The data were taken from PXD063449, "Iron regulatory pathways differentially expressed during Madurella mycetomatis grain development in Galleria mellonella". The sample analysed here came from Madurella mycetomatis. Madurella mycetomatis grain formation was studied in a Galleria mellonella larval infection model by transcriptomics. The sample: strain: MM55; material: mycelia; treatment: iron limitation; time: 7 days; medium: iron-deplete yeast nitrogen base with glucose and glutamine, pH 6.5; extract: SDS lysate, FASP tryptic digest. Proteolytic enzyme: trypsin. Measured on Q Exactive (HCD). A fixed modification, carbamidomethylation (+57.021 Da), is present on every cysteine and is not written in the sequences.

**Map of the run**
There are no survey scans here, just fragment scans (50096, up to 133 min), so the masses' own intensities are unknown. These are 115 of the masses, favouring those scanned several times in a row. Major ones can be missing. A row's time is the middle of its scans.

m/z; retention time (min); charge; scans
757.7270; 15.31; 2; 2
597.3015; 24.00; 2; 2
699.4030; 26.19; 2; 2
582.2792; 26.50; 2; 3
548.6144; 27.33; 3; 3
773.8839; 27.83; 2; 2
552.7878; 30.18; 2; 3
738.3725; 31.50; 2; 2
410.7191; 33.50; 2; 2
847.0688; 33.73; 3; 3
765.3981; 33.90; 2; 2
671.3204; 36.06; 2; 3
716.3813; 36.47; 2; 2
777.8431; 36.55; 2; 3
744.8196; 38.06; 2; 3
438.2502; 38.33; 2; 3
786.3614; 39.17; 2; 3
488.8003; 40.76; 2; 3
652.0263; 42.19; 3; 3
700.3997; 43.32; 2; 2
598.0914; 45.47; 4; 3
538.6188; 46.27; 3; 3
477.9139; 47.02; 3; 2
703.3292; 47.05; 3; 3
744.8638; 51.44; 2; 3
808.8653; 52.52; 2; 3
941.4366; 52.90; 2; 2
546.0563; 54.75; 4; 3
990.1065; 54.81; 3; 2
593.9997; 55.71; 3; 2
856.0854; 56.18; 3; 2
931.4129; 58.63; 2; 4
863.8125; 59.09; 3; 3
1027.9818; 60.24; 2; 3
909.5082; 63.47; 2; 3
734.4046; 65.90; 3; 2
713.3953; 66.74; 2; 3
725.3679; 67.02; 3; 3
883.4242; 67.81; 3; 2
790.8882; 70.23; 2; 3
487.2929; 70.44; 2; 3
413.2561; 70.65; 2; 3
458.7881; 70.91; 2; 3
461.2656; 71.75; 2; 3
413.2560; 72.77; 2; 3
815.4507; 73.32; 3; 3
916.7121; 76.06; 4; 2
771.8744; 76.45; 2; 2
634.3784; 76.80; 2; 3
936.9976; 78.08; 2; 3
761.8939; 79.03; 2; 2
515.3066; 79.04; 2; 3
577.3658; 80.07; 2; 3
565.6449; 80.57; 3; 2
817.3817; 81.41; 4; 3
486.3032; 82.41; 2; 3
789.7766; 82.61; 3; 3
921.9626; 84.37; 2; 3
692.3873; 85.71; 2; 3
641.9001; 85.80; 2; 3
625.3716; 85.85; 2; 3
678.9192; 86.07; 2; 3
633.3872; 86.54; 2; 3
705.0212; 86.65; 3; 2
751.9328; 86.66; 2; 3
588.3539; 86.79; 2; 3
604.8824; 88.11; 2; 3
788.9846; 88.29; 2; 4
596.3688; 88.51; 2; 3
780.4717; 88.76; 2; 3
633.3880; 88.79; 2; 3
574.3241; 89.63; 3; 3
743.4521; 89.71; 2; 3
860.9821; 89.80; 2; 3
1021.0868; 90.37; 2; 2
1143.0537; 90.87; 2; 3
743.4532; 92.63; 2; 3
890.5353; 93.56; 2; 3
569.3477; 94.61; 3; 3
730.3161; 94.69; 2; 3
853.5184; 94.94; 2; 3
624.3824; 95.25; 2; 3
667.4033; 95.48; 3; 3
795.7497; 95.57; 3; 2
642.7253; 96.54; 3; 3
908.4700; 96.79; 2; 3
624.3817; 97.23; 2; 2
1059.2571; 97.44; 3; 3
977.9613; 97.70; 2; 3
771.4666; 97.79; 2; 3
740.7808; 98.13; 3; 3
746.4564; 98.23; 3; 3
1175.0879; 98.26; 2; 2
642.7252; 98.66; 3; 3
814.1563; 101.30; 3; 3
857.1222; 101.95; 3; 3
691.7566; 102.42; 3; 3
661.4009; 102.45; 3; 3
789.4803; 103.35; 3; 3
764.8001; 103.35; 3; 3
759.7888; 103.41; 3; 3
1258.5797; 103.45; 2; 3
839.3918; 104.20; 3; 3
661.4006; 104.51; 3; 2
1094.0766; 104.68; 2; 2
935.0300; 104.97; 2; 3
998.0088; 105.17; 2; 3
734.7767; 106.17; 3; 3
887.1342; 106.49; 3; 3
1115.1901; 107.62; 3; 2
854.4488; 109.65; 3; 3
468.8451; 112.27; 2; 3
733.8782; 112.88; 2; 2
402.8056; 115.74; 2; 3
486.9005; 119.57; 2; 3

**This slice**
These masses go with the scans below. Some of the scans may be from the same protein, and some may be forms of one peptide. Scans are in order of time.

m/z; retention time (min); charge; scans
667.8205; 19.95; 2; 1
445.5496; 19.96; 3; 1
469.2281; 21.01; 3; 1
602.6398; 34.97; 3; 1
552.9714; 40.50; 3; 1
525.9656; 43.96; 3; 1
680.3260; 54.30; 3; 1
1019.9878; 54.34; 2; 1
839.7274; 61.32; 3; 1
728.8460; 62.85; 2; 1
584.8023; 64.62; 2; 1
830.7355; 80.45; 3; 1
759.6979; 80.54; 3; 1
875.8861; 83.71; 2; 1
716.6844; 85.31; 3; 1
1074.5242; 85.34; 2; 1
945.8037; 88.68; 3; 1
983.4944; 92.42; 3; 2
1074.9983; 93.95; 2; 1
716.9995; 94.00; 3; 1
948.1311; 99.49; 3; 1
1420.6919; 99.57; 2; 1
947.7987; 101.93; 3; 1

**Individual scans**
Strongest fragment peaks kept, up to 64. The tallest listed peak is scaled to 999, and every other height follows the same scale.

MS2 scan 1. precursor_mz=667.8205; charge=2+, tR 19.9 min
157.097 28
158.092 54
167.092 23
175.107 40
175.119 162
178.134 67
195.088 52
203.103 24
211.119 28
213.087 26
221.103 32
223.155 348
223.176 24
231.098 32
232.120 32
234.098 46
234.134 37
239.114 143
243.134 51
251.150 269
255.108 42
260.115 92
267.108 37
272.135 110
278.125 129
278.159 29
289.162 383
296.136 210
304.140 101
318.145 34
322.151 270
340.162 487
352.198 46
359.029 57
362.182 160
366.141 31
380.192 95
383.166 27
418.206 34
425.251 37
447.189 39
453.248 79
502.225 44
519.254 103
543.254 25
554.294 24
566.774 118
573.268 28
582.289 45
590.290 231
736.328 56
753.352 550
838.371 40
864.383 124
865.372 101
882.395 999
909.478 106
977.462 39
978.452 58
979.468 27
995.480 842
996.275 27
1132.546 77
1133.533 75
What each peak is: y(7) = 882.395, y(8) = 995.480, y(6) = 753.352, b(3) = 340.162, y(2) = 289.162, internal HL-CO = 223.155, b(3)-H2O = 322.151, internal HL = 251.150, y(5) = 590.290, y(1) = 175.119, internal HLE-H2O = 362.182, internal TH = 239.114, y(7)-H2O = 864.383, y(9)^2 = 566.774, y(2)-NH3 = 272.135, y(4) = 519.254, y(7)-NH3 = 865.372, internal HLE = 380.192, b(4) = 453.248, y(9) = 1132.546, y(8)-NH3 = 978.452, y(6)-NH3 = 736.328, y(1)-NH3 = 158.092, internal LE = 243.134, internal THL = 352.198, b(5) = 582.289, y(4)-NH3 = 502.225, a(2) = 175.107, y(8)-H2O = 977.462, a(4) = 425.251, y(3) = 418.206, internal TE = 231.098, internal TH-H2O = 221.103, internal TH-CO = 211.119, y(5)-NH3 = 573.268, internal TE-H2O = 213.087, internal HLEY = 543.254, b(2) = 203.103, a(5) = 554.294
Shortlist: {"TTHLEYATENR": "very high"}
Source protein: Elongation factor Tu (MMYC01_203541, A0A175WBP1)

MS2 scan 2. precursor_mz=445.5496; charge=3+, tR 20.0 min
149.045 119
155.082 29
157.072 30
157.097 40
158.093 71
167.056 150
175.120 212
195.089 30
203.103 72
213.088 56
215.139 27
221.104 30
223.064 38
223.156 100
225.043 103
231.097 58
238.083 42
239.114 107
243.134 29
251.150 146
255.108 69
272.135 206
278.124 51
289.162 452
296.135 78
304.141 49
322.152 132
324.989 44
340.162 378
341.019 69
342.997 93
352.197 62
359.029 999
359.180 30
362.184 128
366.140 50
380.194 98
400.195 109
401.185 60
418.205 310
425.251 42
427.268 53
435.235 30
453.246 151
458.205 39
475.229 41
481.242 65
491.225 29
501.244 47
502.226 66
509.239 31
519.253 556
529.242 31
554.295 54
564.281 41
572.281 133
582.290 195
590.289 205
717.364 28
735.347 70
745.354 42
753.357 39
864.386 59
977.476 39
Same neutral mass as scan 1, at another charge and at about the same time. Shared peaks include scan 1's b(4), b(5), y(1), y(2), y(3), y(4), y(5) and y(6).
What each peak is: y(4) = 519.253, y(2) = 289.162, b(3) = 340.162, y(3) = 418.205, y(1) = 175.120, y(2)-NH3 = 272.135, y(5) = 590.289, b(5) = 582.290, b(4) = 453.246, internal HL = 251.150, y(5)-H2O = 572.281, b(3)-H2O = 322.152, internal HLE-H2O = 362.184, y(3)-H2O = 400.195, internal TH = 239.114, internal HL-CO = 223.156, internal HLE = 380.194, b(2) = 203.103, y(1)-NH3 = 158.093, y(6)-H2O = 735.347, y(4)-NH3 = 502.226, internal THLE = 481.242, internal THL = 352.197, y(7)-H2O = 864.386, internal TE = 231.097, internal TE-H2O = 213.088, a(5) = 554.295, y(4)-H2O = 501.244, a(4) = 425.251, b(6) = 745.354, b(5)-H2O = 564.281, y(6) = 753.357, y(8)-H2O = 977.476, internal TH-H2O = 221.104, b(4)-H2O = 435.235, internal LE = 243.134, internal LE-CO = 215.139
Shortlist: {"TTHLEYATENR": "very high"}
Source protein: Elongation factor Tu (MMYC01_203541, A0A175WBP1)

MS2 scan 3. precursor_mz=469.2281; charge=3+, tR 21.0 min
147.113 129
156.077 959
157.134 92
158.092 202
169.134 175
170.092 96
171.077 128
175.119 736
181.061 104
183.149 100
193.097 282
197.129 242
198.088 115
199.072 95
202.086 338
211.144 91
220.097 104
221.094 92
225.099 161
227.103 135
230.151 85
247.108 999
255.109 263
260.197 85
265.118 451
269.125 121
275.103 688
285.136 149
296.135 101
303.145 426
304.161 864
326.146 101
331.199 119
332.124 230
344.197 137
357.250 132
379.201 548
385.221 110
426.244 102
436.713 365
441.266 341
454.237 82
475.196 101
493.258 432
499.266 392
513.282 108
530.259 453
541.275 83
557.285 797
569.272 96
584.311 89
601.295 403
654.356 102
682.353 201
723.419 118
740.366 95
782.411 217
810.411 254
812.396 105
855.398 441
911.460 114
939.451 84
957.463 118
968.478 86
What each peak is: y(2) = 304.161, y(10)^2 = 557.285, y(1) = 175.119, b(2)-H2O = 275.103, y(6)^2 = 379.201, y(4) = 530.259, a(2) = 265.118, y(7)-NH3 = 855.398, y(8)^2 = 493.258, y(5) = 601.295, y(7)^2 = 436.713, internal YG-CO = 193.097, b(3)-H2O = 332.124, y(1)-NH3 = 158.092, internal PE = 227.103, internal IDR = 385.221, y(6)-NH3 = 740.366, internal YG = 221.094, y(8)-NH3 = 968.478
Shortlist: {"EYGAIDRAPEER": "very high"}
Source protein: Elongation factor Tu (MMYC01_203541, A0A175WBP1)

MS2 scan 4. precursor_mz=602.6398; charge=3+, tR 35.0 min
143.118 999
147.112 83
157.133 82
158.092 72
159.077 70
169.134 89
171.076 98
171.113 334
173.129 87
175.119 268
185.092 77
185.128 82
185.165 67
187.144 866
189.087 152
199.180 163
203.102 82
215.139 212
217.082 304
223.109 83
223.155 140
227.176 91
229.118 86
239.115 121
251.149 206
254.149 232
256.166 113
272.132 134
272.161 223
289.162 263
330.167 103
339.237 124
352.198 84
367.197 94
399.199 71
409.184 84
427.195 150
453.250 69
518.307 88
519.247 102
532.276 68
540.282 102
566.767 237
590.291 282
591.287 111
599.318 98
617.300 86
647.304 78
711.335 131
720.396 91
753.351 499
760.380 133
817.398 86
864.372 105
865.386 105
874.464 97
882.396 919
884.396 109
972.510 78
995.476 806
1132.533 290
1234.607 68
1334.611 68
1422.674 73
Relative to scan 2, this peptide measures about 471.27 Da heavier. Recurring here: that scan's y(1), y(2), y(4), y(5) and y(6).
What each peak is: a(2) = 143.118, y(7) = 882.396, internal IT-CO = 187.144, y(8) = 995.476, y(6) = 753.351, b(2) = 171.113, y(9) = 1132.533, y(5) = 590.291, y(1) = 175.119, y(2) = 289.162, y(9)^2 = 566.767, b(3)-H2O = 254.149, b(3) = 272.161, internal IT = 215.139, internal HL = 251.149, internal ST = 189.087, internal STTH = 427.195, internal HL-CO = 223.155, y(2)-NH3 = 272.132, y(12)^2 = 711.335, internal TH = 239.115, y(7)-H2O = 864.372, y(4) = 519.247, internal ST-H2O = 171.076, y(10)^2 = 617.300, internal THL = 352.198, internal TT = 203.102, internal TT-H2O = 185.092, y(1)-NH3 = 158.092, y(11) = 1334.611
Shortlist: {"GITISTTHLEYATENR": "very high"}
Source protein: Elongation factor Tu (MMYC01_203541, A0A175WBP1)

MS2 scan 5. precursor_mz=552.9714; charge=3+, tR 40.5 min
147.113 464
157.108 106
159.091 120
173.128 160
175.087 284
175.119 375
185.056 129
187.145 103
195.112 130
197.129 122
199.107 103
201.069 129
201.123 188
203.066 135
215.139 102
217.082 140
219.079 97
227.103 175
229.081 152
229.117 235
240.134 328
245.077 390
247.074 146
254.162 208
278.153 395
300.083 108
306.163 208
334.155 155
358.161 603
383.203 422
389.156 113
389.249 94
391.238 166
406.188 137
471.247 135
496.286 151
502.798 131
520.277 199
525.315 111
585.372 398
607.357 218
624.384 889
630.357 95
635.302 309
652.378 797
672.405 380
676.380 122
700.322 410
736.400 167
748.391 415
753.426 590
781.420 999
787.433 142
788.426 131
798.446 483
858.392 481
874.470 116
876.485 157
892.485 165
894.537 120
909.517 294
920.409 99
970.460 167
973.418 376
What each peak is: b(7) = 781.420, a(6) = 624.384, b(6) = 652.378, internal IDE = 358.161, a(7) = 753.426, y(1) = 147.113, b(3) = 383.203, y(6) = 748.391, y(2) = 278.153, b(4)-NH3^2 = 240.134, y(5) = 635.302, b(8) = 909.517, b(2) = 254.162, y(4) = 520.277, y(3) = 391.238, b(8)-NH3 = 892.485, y(7) = 876.485, b(4) = 496.286, internal IDEL = 471.247, b(9)-H2O^2 = 502.798
Shortlist: {"RPEIGVEKIDELMK": "very high"}
Source protein: Elongation factor Tu (MMYC01_203541, A0A175WBP1)

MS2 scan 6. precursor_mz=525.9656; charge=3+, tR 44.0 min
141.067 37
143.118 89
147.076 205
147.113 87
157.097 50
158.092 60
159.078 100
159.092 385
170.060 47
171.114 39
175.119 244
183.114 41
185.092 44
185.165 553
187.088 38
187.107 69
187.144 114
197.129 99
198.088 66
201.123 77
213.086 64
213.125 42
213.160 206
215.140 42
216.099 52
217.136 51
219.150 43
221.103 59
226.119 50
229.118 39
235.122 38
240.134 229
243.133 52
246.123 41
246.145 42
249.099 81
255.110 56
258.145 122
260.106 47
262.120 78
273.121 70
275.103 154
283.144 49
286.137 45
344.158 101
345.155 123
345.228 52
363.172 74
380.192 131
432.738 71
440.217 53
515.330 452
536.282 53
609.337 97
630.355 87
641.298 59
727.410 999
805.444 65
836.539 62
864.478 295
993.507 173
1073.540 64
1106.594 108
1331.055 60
What each peak is: y(7) = 727.410, a(2) = 185.165, y(5) = 515.330, y(1) = 175.119, internal VAS-H2O = 240.134, b(2) = 213.160, y(9) = 993.507, internal LEH = 380.192, internal VAS = 258.145, y(10) = 1106.594, internal AS = 159.078, internal VA-CO = 143.118, y(6) = 630.355, y(8)^2 = 432.738, internal SV = 187.107, internal PD = 213.086, y(1)-NH3 = 158.092, internal PDAVG = 440.217, y(3) = 345.228, internal LE = 243.133, internal VG = 157.097, internal DAV = 286.137, internal PD-CO = 185.092, internal LE-CO = 215.140, internal VA = 171.114, internal AS-H2O = 141.067
Shortlist: {"LVASVLEHPDAVGLR": "very high"}
Source protein: Protein ELYS (MMYC01_203834, A0A175WAE3)

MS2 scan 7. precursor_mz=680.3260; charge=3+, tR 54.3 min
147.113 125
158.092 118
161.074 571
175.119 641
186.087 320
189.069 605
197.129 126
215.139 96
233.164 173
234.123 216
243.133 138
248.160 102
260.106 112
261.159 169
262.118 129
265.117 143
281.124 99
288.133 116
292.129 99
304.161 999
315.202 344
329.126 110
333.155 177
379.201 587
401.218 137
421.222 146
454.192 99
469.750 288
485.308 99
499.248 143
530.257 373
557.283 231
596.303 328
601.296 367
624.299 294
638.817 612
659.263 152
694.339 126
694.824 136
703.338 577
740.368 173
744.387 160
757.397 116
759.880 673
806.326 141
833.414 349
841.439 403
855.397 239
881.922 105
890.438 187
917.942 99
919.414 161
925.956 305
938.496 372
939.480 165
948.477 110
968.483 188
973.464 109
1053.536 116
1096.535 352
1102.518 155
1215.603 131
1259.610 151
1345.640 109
Against scan 3, this peptide measures about 633.29 Da heavier. Shared peaks include scan 3's y(1), y(2), y(4), y(5), y(6)^2 and y(10)^2.
What each peak is: y(2) = 304.161, y(13)^2 = 759.880, y(1) = 175.119, y(11)^2 = 638.817, b(2) = 189.069, y(6)^2 = 379.201, y(12)^2 = 703.338, a(2) = 161.074, y(4) = 530.257, y(5) = 601.296, y(10)-NH3 = 1096.535, y(14)^2 = 833.414, internal AN = 186.087, y(16)^2 = 925.956, y(7)-NH3 = 855.397, y(10)^2 = 557.283, internal NF-CO = 234.123, y(8)-NH3 = 968.483, y(15)^2 = 890.438, internal ANF = 333.155, y(6)-NH3 = 740.368, internal FL-CO = 233.164, internal FL = 261.159, y(11)-NH3 = 1259.610, internal LE = 243.133, y(12)-NH3^2 = 694.824, internal NF = 262.118, y(12)-H2O^2 = 694.339, y(1)-NH3 = 158.092, y(6) = 757.397, b(3) = 260.106, y(15)-NH3^2 = 881.922, internal YGA = 292.129, internal LE-CO = 215.139
Shortlist: {"GMANFLEYGAIDRAPEER": "very high"}
Source protein: Elongation factor Tu (MMYC01_203541, A0A175WBP1)
Likely interfering peptide: DKDGNEFLLAPPSGDGLPAK, 3+, precursor 681.01. Ions: y(1) = 147.113, y(3) = 315.202, y(5) = 485.308, b(6) = 659.263, y(8) = 744.387, b(7) = 806.326, y(9) = 841.439, b(8) = 919.414, y(10) = 938.496

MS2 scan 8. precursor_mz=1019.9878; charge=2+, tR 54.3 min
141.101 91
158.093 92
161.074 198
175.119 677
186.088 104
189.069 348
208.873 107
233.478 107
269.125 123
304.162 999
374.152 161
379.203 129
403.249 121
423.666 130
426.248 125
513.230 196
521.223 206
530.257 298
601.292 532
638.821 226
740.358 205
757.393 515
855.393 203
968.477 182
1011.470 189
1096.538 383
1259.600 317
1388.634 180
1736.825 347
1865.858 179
Same neutral mass as scan 7, in a different charge state and at about the same time. Shared peaks include scan 7's b(2), y(1), y(2), y(4), y(5), y(6) and y(11)^2.
What each peak is: y(2) = 304.162, y(1) = 175.119, y(5) = 601.292, y(6) = 757.393, y(10)-NH3 = 1096.538, b(2) = 189.069, y(11)-NH3 = 1259.600, y(4) = 530.257, y(11)^2 = 638.821, b(5) = 521.223, y(6)-NH3 = 740.358, y(7)-NH3 = 855.393, a(2) = 161.074, y(4)-NH3 = 513.230, prec-NH3^2 = 1011.470, y(8)-NH3 = 968.477, y(12)-NH3 = 1388.634, b(4) = 374.152, internal AN = 186.088, y(1)-NH3 = 158.093
Shortlist: {"GMANFLEYGAIDRAPEER": "very high"}
Source protein: Elongation factor Tu (MMYC01_203541, A0A175WBP1)

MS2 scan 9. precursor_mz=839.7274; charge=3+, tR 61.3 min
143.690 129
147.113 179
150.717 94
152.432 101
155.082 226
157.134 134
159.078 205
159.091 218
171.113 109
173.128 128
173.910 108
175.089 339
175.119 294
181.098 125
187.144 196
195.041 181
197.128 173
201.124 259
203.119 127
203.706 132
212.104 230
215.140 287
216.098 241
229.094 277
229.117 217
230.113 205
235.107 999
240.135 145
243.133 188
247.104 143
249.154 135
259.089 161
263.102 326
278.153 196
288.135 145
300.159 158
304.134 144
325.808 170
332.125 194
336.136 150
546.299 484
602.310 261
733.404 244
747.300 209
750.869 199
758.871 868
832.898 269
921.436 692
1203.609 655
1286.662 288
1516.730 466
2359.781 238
What each peak is: a(2) = 235.107, y(14)^2 = 758.871, y(8) = 921.436, y(11) = 1203.609, y(5) = 546.299, y(14) = 1516.730, b(2) = 263.102, y(1) = 175.119, y(11)^2 = 602.310, internal SQ = 216.098, internal SAA-H2O = 212.104, internal GP = 155.082, internal SAA = 230.113, b(3)-H2O = 332.125
Shortlist: {"DFSQFSAAFPTDGPKPYDQSGVR": "high"}
Source protein: Protein ELYS (MMYC01_203834, A0A175WAE3)

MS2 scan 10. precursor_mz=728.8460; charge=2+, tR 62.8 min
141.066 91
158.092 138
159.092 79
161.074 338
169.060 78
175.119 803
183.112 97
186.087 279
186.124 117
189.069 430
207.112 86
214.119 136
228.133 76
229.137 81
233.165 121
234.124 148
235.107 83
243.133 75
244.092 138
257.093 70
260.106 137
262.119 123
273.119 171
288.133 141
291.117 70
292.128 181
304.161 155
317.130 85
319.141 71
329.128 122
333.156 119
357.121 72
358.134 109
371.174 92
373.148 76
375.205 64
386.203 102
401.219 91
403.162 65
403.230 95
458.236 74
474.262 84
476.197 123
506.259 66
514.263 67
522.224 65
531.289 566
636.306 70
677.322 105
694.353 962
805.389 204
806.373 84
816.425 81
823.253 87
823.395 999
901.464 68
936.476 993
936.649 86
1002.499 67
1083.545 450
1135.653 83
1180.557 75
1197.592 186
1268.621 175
Compared with scan 7, this peptide measures about 582.28 Da lighter. Shared peaks include that scan's b(2), b(3) and y(1).
What each peak is: y(7) = 823.395, y(8) = 936.476, y(6) = 694.353, y(1) = 175.119, y(5) = 531.289, y(9) = 1083.545, b(2) = 189.069, a(2) = 161.074, internal AN = 186.087, y(7)-H2O = 805.389, y(10) = 1197.592, internal YGA = 292.128, y(11) = 1268.621, y(2)-NH3 = 273.119, internal NF-CO = 234.124, y(1)-NH3 = 158.092, b(3) = 260.106, internal NF = 262.119, internal ANF = 333.156, y(6)-NH3 = 677.322, y(3)-NH3 = 386.203, y(3) = 403.230, internal MAN = 317.130, y(4) = 474.262, y(7)-NH3 = 806.373, y(10)-NH3 = 1180.557, internal LE = 243.133, b(4)-NH3 = 357.121, y(5)-NH3 = 514.263, internal NFL = 375.205
Shortlist: {"GMANFLEYGAIDR": "very high"}
Source protein: Elongation factor Tu (MMYC01_203541, A0A175WBP1)

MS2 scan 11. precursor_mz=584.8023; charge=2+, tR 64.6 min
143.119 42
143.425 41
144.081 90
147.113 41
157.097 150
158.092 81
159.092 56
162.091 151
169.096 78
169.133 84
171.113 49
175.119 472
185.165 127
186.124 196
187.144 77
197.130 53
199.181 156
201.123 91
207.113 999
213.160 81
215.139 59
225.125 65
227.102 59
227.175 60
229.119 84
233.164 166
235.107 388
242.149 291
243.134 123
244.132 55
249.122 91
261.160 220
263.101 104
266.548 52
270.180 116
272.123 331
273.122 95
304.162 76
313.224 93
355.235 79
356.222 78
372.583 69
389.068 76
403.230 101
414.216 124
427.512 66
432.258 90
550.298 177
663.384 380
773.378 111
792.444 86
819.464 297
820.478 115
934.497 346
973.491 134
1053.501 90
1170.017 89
What each peak is: a(2) = 207.113, y(1) = 175.119, b(2) = 235.107, y(5) = 663.384, y(8) = 934.497, internal DGV = 272.123, y(7) = 819.464, internal LF = 261.160, y(4) = 550.298, internal LF-CO = 233.164, internal GV = 157.097, internal VL-CO = 185.165, internal GVL = 270.180, internal FD = 263.101, y(3) = 403.230, y(2)-NH3 = 273.122, internal ID-CO = 201.123, internal ID = 229.119, internal VL = 213.160, y(1)-NH3 = 158.092
Shortlist: {"SFDGVLFIDR": "very high"}
Source protein: Protein ELYS (MMYC01_203834, A0A175WAE3)

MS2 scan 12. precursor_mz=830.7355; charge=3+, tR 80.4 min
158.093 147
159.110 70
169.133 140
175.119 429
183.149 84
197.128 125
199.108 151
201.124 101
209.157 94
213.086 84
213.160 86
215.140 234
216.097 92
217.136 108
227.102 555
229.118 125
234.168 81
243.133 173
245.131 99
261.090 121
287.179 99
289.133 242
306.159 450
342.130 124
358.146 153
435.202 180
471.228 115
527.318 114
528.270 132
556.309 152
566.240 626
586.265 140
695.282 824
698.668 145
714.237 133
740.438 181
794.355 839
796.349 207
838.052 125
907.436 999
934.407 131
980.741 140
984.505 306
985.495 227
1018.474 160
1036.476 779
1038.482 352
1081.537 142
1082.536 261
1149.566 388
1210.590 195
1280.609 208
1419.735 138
What each peak is: y(7) = 907.436, y(6) = 794.355, y(5) = 695.282, y(8) = 1036.476, y(4) = 566.240, internal PE = 227.102, y(2) = 306.159, y(1) = 175.119, y(9) = 1149.566, b(9) = 984.505, y(2)-NH3 = 289.133, internal LE-CO = 215.140, y(10) = 1280.609, b(11) = 1210.590, b(7) = 740.438, y(3) = 435.202, internal LE = 243.133, y(8)-H2O = 1018.474, internal PEM = 358.146, b(5) = 556.309, internal PE-CO = 199.108, y(1)-NH3 = 158.093, b(10) = 1081.537, internal VE = 229.118, internal EDP = 342.130, internal EM = 261.090, internal PEML = 471.228, internal ML-CO = 217.136, internal VE-CO = 201.124, internal ML = 245.131, internal LV = 213.160, internal DP = 213.086
Shortlist: {"VNKVDALEDPEMLELVEMEMR": "very high"}
Source protein: Elongation factor Tu (MMYC01_203541, A0A175WBP1)

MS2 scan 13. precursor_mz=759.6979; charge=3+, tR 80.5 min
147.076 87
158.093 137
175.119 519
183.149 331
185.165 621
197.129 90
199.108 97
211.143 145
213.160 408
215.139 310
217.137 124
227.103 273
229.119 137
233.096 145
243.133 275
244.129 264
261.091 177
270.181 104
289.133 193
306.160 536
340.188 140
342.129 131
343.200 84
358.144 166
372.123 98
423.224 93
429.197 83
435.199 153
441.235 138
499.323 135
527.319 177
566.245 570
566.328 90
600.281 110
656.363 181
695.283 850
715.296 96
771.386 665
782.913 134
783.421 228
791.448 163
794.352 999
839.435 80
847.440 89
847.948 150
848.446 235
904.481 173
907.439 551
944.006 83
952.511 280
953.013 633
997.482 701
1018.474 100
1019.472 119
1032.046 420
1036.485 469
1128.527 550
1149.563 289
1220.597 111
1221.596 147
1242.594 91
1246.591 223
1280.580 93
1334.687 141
Relative to scan 12, this peptide measures about 213.11 Da lighter. Recurring here: scan 12's y(2), y(3), y(4), y(5), y(6), y(7), y(8) and y(9). Shifted by that mass: scan 12's b(5) to 343.200 (b(3) here), b(7) to 527.319 (b(5) here), b(9) to 771.386 (b(7) here), b(11) to 997.482 (b(9) here).
What each peak is: y(6) = 794.352, y(5) = 695.283, b(9) = 997.482, b(7) = 771.386, internal LV-CO = 185.165, y(4) = 566.245, y(7) = 907.439, b(10) = 1128.527, y(2) = 306.160, y(1) = 175.119, y(8) = 1036.485, internal LV = 213.160, internal LE-CO = 215.139, y(9) = 1149.563, internal LE = 243.133, internal PE = 227.103, b(14)-H2O^2 13C = 783.421, y(2)-NH3 = 289.133, b(6) = 656.363, internal EM = 261.091, b(5) = 527.319, internal PEM = 358.144, y(3) = 435.199, b(2)-NH3 = 211.143, internal EM-CO = 233.096, y(1)-NH3 = 158.093, internal VE = 229.119, a(5) = 499.323, b(14)-H2O^2 = 782.913, internal EDP = 342.129, y(8)-H2O 13C = 1019.472, y(8)-H2O = 1018.474, b(4)-NH3^2 = 199.108, b(3) = 343.200, internal DALE = 429.197
Shortlist: {"KVDALEDPEMLELVEMEMR": "very high"}
Source protein: Elongation factor Tu (MMYC01_203541, A0A175WBP1)

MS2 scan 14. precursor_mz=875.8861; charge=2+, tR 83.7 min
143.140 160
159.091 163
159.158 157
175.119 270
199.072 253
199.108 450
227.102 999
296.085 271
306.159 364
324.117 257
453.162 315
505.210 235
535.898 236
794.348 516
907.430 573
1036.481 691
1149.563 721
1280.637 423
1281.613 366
Compared with scan 13, the neutral mass is about 526.31 Da lighter. The peaks in common include that scan's y(1), y(2), y(6), y(7), y(8) and y(9).
What each peak is: internal PE = 227.102, y(9) = 1149.563, y(8) = 1036.481, y(7) = 907.430, y(6) = 794.348, internal PE-CO = 199.108, y(2) = 306.159, b(4)-H2O = 453.162, y(1) = 175.119, b(3)-H2O = 324.117
Shortlist: {"EDPEMLELVEMEMR": "high"}
Source protein: Elongation factor Tu (MMYC01_203541, A0A175WBP1)

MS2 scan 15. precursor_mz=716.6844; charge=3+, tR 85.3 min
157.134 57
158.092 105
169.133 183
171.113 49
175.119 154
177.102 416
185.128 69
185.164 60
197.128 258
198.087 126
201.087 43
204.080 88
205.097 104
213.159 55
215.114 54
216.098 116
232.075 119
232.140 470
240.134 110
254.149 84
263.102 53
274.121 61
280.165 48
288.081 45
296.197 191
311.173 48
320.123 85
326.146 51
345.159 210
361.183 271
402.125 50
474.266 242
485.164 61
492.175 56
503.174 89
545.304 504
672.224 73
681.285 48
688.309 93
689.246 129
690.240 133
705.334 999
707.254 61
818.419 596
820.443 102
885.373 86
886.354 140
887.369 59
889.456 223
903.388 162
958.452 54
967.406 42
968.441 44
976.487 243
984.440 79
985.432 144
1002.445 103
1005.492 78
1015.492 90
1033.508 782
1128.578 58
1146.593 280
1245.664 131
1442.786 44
What each peak is: y(6) = 705.334, y(10) = 1033.508, y(7) = 818.419, y(5) = 545.304, y(2) = 232.140, a(2) = 177.102, y(11) = 1146.593, y(3) = 361.183, internal PV = 197.128, y(9) = 976.487, y(4) = 474.266, y(8) = 889.456, internal ALC = 345.159, internal PVV = 296.197, internal PV-CO = 169.133, b(9) = 903.388, y(1) = 175.119, b(10)-NH3 = 985.432, b(9)-NH3 = 886.354, b(7)-NH3 = 690.240, y(12) = 1245.664, b(7)-H2O = 689.246, internal NT-H2O = 198.087, internal CA = 232.075, internal NT = 216.098, y(1)-NH3 = 158.092, b(2) = 205.097, b(10) = 1002.445, y(6)-NH3 = 688.309, y(10)-H2O = 1015.492, internal CA-CO = 204.080, b(9)-H2O = 885.373, b(3) = 320.123, b(10)-H2O = 984.440, internal AL = 185.128, internal LC = 274.121, internal VL-CO = 185.164, y(11)-H2O = 1128.578, internal AL-CO = 157.134, b(5) = 492.175, internal VL = 213.159, y(2)-NH3 = 215.114, internal FD = 263.102, internal DGDN = 402.125, internal LG = 171.113, internal DGD = 288.081
Shortlist: {"GFDGDNTPVVLGSALCALEGR": "very high"}
Source protein: Elongation factor Tu (MMYC01_203541, A0A175WBP1)

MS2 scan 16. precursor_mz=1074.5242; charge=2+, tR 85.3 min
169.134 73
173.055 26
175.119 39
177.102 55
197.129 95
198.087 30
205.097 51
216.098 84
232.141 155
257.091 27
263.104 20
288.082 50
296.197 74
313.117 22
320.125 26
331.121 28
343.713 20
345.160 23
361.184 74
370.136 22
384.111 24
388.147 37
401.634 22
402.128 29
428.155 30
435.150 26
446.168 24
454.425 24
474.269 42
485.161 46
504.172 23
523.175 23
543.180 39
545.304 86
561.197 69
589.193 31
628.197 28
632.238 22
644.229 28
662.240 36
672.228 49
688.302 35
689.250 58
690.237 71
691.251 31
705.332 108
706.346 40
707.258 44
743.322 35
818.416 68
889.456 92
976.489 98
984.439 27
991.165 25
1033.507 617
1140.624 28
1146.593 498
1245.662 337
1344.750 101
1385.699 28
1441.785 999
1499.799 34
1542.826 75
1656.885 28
The same neutral mass as scan 15, at another charge and at about the same time. Shared peaks include that scan's y(5), y(6), y(7), y(8), y(9), y(10), y(11) and y(12).
What each peak is: y(14) = 1441.785, y(10) = 1033.507, y(11) = 1146.593, y(12) = 1245.662, y(2) = 232.141, y(6) = 705.332, y(9) = 976.489, internal PV = 197.129, y(8) = 889.456, y(5) = 545.304, internal NT = 216.098, y(15) = 1542.826, y(3) = 361.184, internal PVV = 296.197, internal PV-CO = 169.134, b(7)-NH3 = 690.237, y(7) = 818.416, b(7)-H2O = 689.250, a(2) = 177.102, b(2) = 205.097, internal DGD = 288.082, b(7) = 707.258, y(4) = 474.269, y(1) = 175.119, internal GDNT = 388.147, y(6)-NH3 = 688.302, b(6)-NH3 = 589.193, internal NT-H2O = 198.087, internal DGDN = 402.128, y(16) = 1656.885, b(10)-H2O = 984.439, b(3) = 320.125, internal DG = 173.055, internal FDGD = 435.150, internal ALC = 345.160, internal FD = 263.104
Shortlist: {"GFDGDNTPVVLGSALCALEGR": "very high"}
Source protein: Elongation factor Tu (MMYC01_203541, A0A175WBP1)

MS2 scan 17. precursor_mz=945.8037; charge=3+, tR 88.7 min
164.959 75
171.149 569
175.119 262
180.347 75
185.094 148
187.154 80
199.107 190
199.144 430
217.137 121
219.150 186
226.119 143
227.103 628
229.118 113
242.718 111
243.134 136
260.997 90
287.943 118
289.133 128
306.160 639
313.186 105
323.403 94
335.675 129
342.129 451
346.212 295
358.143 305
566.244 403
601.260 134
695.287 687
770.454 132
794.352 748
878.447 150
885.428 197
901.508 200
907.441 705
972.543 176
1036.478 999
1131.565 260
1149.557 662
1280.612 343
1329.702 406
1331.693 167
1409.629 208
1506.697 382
Relative to scan 12, the neutral mass is about 345.20 Da heavier. The peaks in common include scan 12's y(2), y(4), y(5), y(6), y(7), y(8), y(9) and y(10). Shifted by that mass: scan 12's b(5) to 901.508 (b(8) here), b(9) to 1329.702 (b(12) here).
What each peak is: y(8) = 1036.478, y(6) = 794.352, y(7) = 907.441, y(5) = 695.287, y(9) = 1149.557, y(2) = 306.160, internal PE = 227.103, a(2) = 171.149, internal EDP = 342.129, b(2) = 199.144, b(12) = 1329.702, y(4) = 566.244, y(12) = 1506.697, y(10) = 1280.612, internal PEM = 358.143, b(3) = 346.212, y(1) = 175.119, y(9)-H2O = 1131.565, y(11) = 1409.629, b(8) = 901.508, internal PE-CO = 199.107, b(9) = 972.543, internal LE = 243.134, y(2)-NH3 = 289.133, internal VE = 229.118
Shortlist: {"VVFVNKVDALEDPEMLELVEMEMR": "very high"}
Source protein: Elongation factor Tu (MMYC01_203541, A0A175WBP1)

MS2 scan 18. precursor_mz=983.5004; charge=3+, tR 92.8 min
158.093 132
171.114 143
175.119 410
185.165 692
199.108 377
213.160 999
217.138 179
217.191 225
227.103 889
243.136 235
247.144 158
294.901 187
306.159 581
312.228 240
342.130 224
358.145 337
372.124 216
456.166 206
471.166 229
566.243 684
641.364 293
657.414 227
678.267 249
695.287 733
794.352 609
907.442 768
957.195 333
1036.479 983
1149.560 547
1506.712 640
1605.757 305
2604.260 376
Relative to scan 17, the neutral mass is about 113.09 Da heavier. The peaks in common include scan 17's y(2), y(4), y(5), y(6), y(7), y(8), y(9) and y(12). Shifted by that mass: that scan's b(2) to 312.228 (b(3) here).
What each peak is: b(2) = 213.160, y(8) = 1036.479, internal PE = 227.103, y(7) = 907.442, y(5) = 695.287, a(2) = 185.165, y(4) = 566.243, y(12) = 1506.712, y(6) = 794.352, y(2) = 306.159, y(9) = 1149.560, y(1) = 175.119, internal PE-CO = 199.108, internal PEM = 358.145, y(5)-NH3 = 678.267, b(3) = 312.228, internal LE = 243.136, internal EDP = 342.130, internal VF = 247.144, y(1)-NH3 = 158.093
Shortlist: {"IVVFVNKVDALEDPEMLELVEMEMR": "high"}
Source protein: Elongation factor Tu (MMYC01_203541, A0A175WBP1)

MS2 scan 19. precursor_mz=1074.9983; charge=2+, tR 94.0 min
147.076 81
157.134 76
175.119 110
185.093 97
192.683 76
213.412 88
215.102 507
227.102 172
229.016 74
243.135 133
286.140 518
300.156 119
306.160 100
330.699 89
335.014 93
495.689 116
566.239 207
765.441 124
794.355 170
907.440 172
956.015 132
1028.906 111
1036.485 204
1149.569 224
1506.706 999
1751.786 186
Compared with scan 13, this peptide measures about 128.09 Da lighter. The peaks in common include that scan's y(1), y(2), y(4), y(6), y(7), y(8) and y(9).
What each peak is: y(12) = 1506.706, b(3) = 286.140, b(2) = 215.102, y(9) = 1149.569, y(4) = 566.239, y(8) = 1036.485, internal PE = 227.102, y(7) = 907.440, y(6) = 794.355, internal LE = 243.135, internal DAL = 300.156, y(1) = 175.119, y(2) = 306.160
Shortlist: {"VDALEDPEMLELVEMEMR": "very high"}
Source protein: Elongation factor Tu (MMYC01_203541, A0A175WBP1)

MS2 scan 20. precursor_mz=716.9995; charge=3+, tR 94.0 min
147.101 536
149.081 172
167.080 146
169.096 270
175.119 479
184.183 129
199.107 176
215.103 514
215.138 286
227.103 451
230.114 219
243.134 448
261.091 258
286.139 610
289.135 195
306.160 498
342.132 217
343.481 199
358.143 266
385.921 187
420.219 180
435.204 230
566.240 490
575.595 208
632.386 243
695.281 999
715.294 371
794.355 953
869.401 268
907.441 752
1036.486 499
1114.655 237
The same neutral mass as scan 19, in a different charge state and at about the same time. Shared peaks include that scan's b(2), b(3), y(1), y(2), y(4), y(6), y(7) and y(8).
What each peak is: y(5) = 695.281, y(6) = 794.355, y(7) = 907.441, b(3) = 286.139, b(2) = 215.103, y(8) = 1036.486, y(2) = 306.160, y(4) = 566.240, y(1) = 175.119, internal PE = 227.103, internal LE = 243.134, internal LE-CO = 215.138, b(8) = 869.401, internal PEM = 358.143, internal EM = 261.091, y(3) = 435.204, internal EDP = 342.132, y(2)-NH3 = 289.135, internal PE-CO = 199.107
Shortlist: {"VDALEDPEMLELVEMEMR": "very high"}
Source protein: Elongation factor Tu (MMYC01_203541, A0A175WBP1)

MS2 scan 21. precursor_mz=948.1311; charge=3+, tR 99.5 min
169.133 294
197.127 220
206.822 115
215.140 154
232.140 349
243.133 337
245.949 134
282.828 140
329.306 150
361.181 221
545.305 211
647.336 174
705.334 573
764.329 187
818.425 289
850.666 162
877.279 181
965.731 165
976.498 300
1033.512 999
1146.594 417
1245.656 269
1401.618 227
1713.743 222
What each peak is: y(10) = 1033.512, y(6) = 705.334, y(11) = 1146.594, y(2) = 232.140, b(2) = 243.133, y(9) = 976.498, internal PV-CO = 169.133, y(7) = 818.425, y(12) = 1245.656, y(3) = 361.181, internal PV = 197.127, y(5) = 545.305, a(2) = 215.140
Shortlist: {"ELLSSYGFDGDNTPVVLGSALCALEGR selected as M+2": "high"}
Source protein: Elongation factor Tu (MMYC01_203541, A0A175WBP1)

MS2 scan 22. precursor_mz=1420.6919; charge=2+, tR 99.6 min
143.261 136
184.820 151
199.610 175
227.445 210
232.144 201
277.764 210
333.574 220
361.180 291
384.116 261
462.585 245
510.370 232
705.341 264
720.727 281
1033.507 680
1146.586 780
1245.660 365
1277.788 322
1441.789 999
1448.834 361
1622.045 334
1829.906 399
Against scan 16, the neutral mass is about 692.34 Da heavier. Recurring here: scan 16's y(2), y(3), y(6), y(10), y(11), y(12) and y(14).
What each peak is: y(14) = 1441.789, y(11) = 1146.586, y(10) = 1033.507, y(12) = 1245.660, y(3) = 361.180, y(6) = 705.341, y(2) = 232.144
Shortlist: {"ELLSSYGFDGDNTPVVLGSALCALEGR": "high"}
Source protein: Elongation factor Tu (MMYC01_203541, A0A175WBP1)

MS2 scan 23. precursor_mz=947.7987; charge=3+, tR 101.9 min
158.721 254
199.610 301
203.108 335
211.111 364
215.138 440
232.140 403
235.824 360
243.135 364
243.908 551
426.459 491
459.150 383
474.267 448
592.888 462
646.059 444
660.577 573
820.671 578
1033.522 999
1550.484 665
What each peak is: y(10) = 1033.522, y(4) = 474.267, a(2) = 215.138, y(2) = 232.140, b(2) = 243.135
Shortlist: {"ELLSSYGFDGDNTPVVLGSALCALEGR selected as M+1": "low"}
Source protein: Elongation factor Tu (MMYC01_203541, A0A175WBP1), if the peptide is right

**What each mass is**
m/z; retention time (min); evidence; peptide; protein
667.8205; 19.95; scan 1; TTHLEYATENR; Elongation factor Tu (A0A175WBP1)
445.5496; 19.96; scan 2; TTHLEYATENR; Elongation factor Tu (A0A175WBP1)
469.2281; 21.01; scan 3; EYGAIDRAPEER; Elongation factor Tu (A0A175WBP1)
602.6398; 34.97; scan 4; GITISTTHLEYATENR; Elongation factor Tu (A0A175WBP1)
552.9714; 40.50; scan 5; RPEIGVEKIDELMK; Elongation factor Tu (A0A175WBP1)
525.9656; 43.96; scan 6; LVASVLEHPDAVGLR; Protein ELYS (A0A175WAE3)
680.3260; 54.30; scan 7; GMANFLEYGAIDRAPEER; Elongation factor Tu (A0A175WBP1)
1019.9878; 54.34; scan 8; GMANFLEYGAIDRAPEER; Elongation factor Tu (A0A175WBP1)
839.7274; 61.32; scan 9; DFSQFSAAFPTDGPKPYDQSGVR; Protein ELYS (A0A175WAE3)
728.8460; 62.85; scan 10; GMANFLEYGAIDR; Elongation factor Tu (A0A175WBP1)
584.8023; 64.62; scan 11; SFDGVLFIDR; Protein ELYS (A0A175WAE3)
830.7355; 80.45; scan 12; VNKVDALEDPEMLELVEMEMR; Elongation factor Tu (A0A175WBP1)
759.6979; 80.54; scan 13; KVDALEDPEMLELVEMEMR; Elongation factor Tu (A0A175WBP1)
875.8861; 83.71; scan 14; EDPEMLELVEMEMR; Elongation factor Tu (A0A175WBP1)
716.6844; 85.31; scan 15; GFDGDNTPVVLGSALCALEGR; Elongation factor Tu (A0A175WBP1)
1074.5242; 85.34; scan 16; GFDGDNTPVVLGSALCALEGR; Elongation factor Tu (A0A175WBP1)
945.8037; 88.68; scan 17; VVFVNKVDALEDPEMLELVEMEMR; Elongation factor Tu (A0A175WBP1)
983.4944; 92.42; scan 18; IVVFVNKVDALEDPEMLELVEMEMR; Elongation factor Tu (A0A175WBP1)
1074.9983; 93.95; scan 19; VDALEDPEMLELVEMEMR; Elongation factor Tu (A0A175WBP1)
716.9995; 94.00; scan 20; VDALEDPEMLELVEMEMR; Elongation factor Tu (A0A175WBP1)
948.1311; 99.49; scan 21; ELLSSYGFDGDNTPVVLGSALCALEGR selected as M+2; Elongation factor Tu (A0A175WBP1)
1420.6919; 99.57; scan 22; ELLSSYGFDGDNTPVVLGSALCALEGR; Elongation factor Tu (A0A175WBP1)
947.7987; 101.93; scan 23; ELLSSYGFDGDNTPVVLGSALCALEGR selected as M+1 (uncertain); Elongation factor Tu (A0A175WBP1), if the peptide is right

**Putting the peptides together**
- Scans 1, 2, 3, 4, 5, 7, 8, 10, 12, 13, 14, 15, 16, 17, 18, 19, 20, 21 and 22: 14 peptides of Elongation factor Tu (MMYC01_203541, A0A175WBP1). These scans cover residues 81-98, 101-116 and 172-237 of its 443 residues. Scan 23 may belong here too.
- Scans 6, 9 and 11: 3 peptides of Protein ELYS (MMYC01_203834, A0A175WAE3). These scans cover residues 3-25, 33-42 and 217-231 of its 297 residues.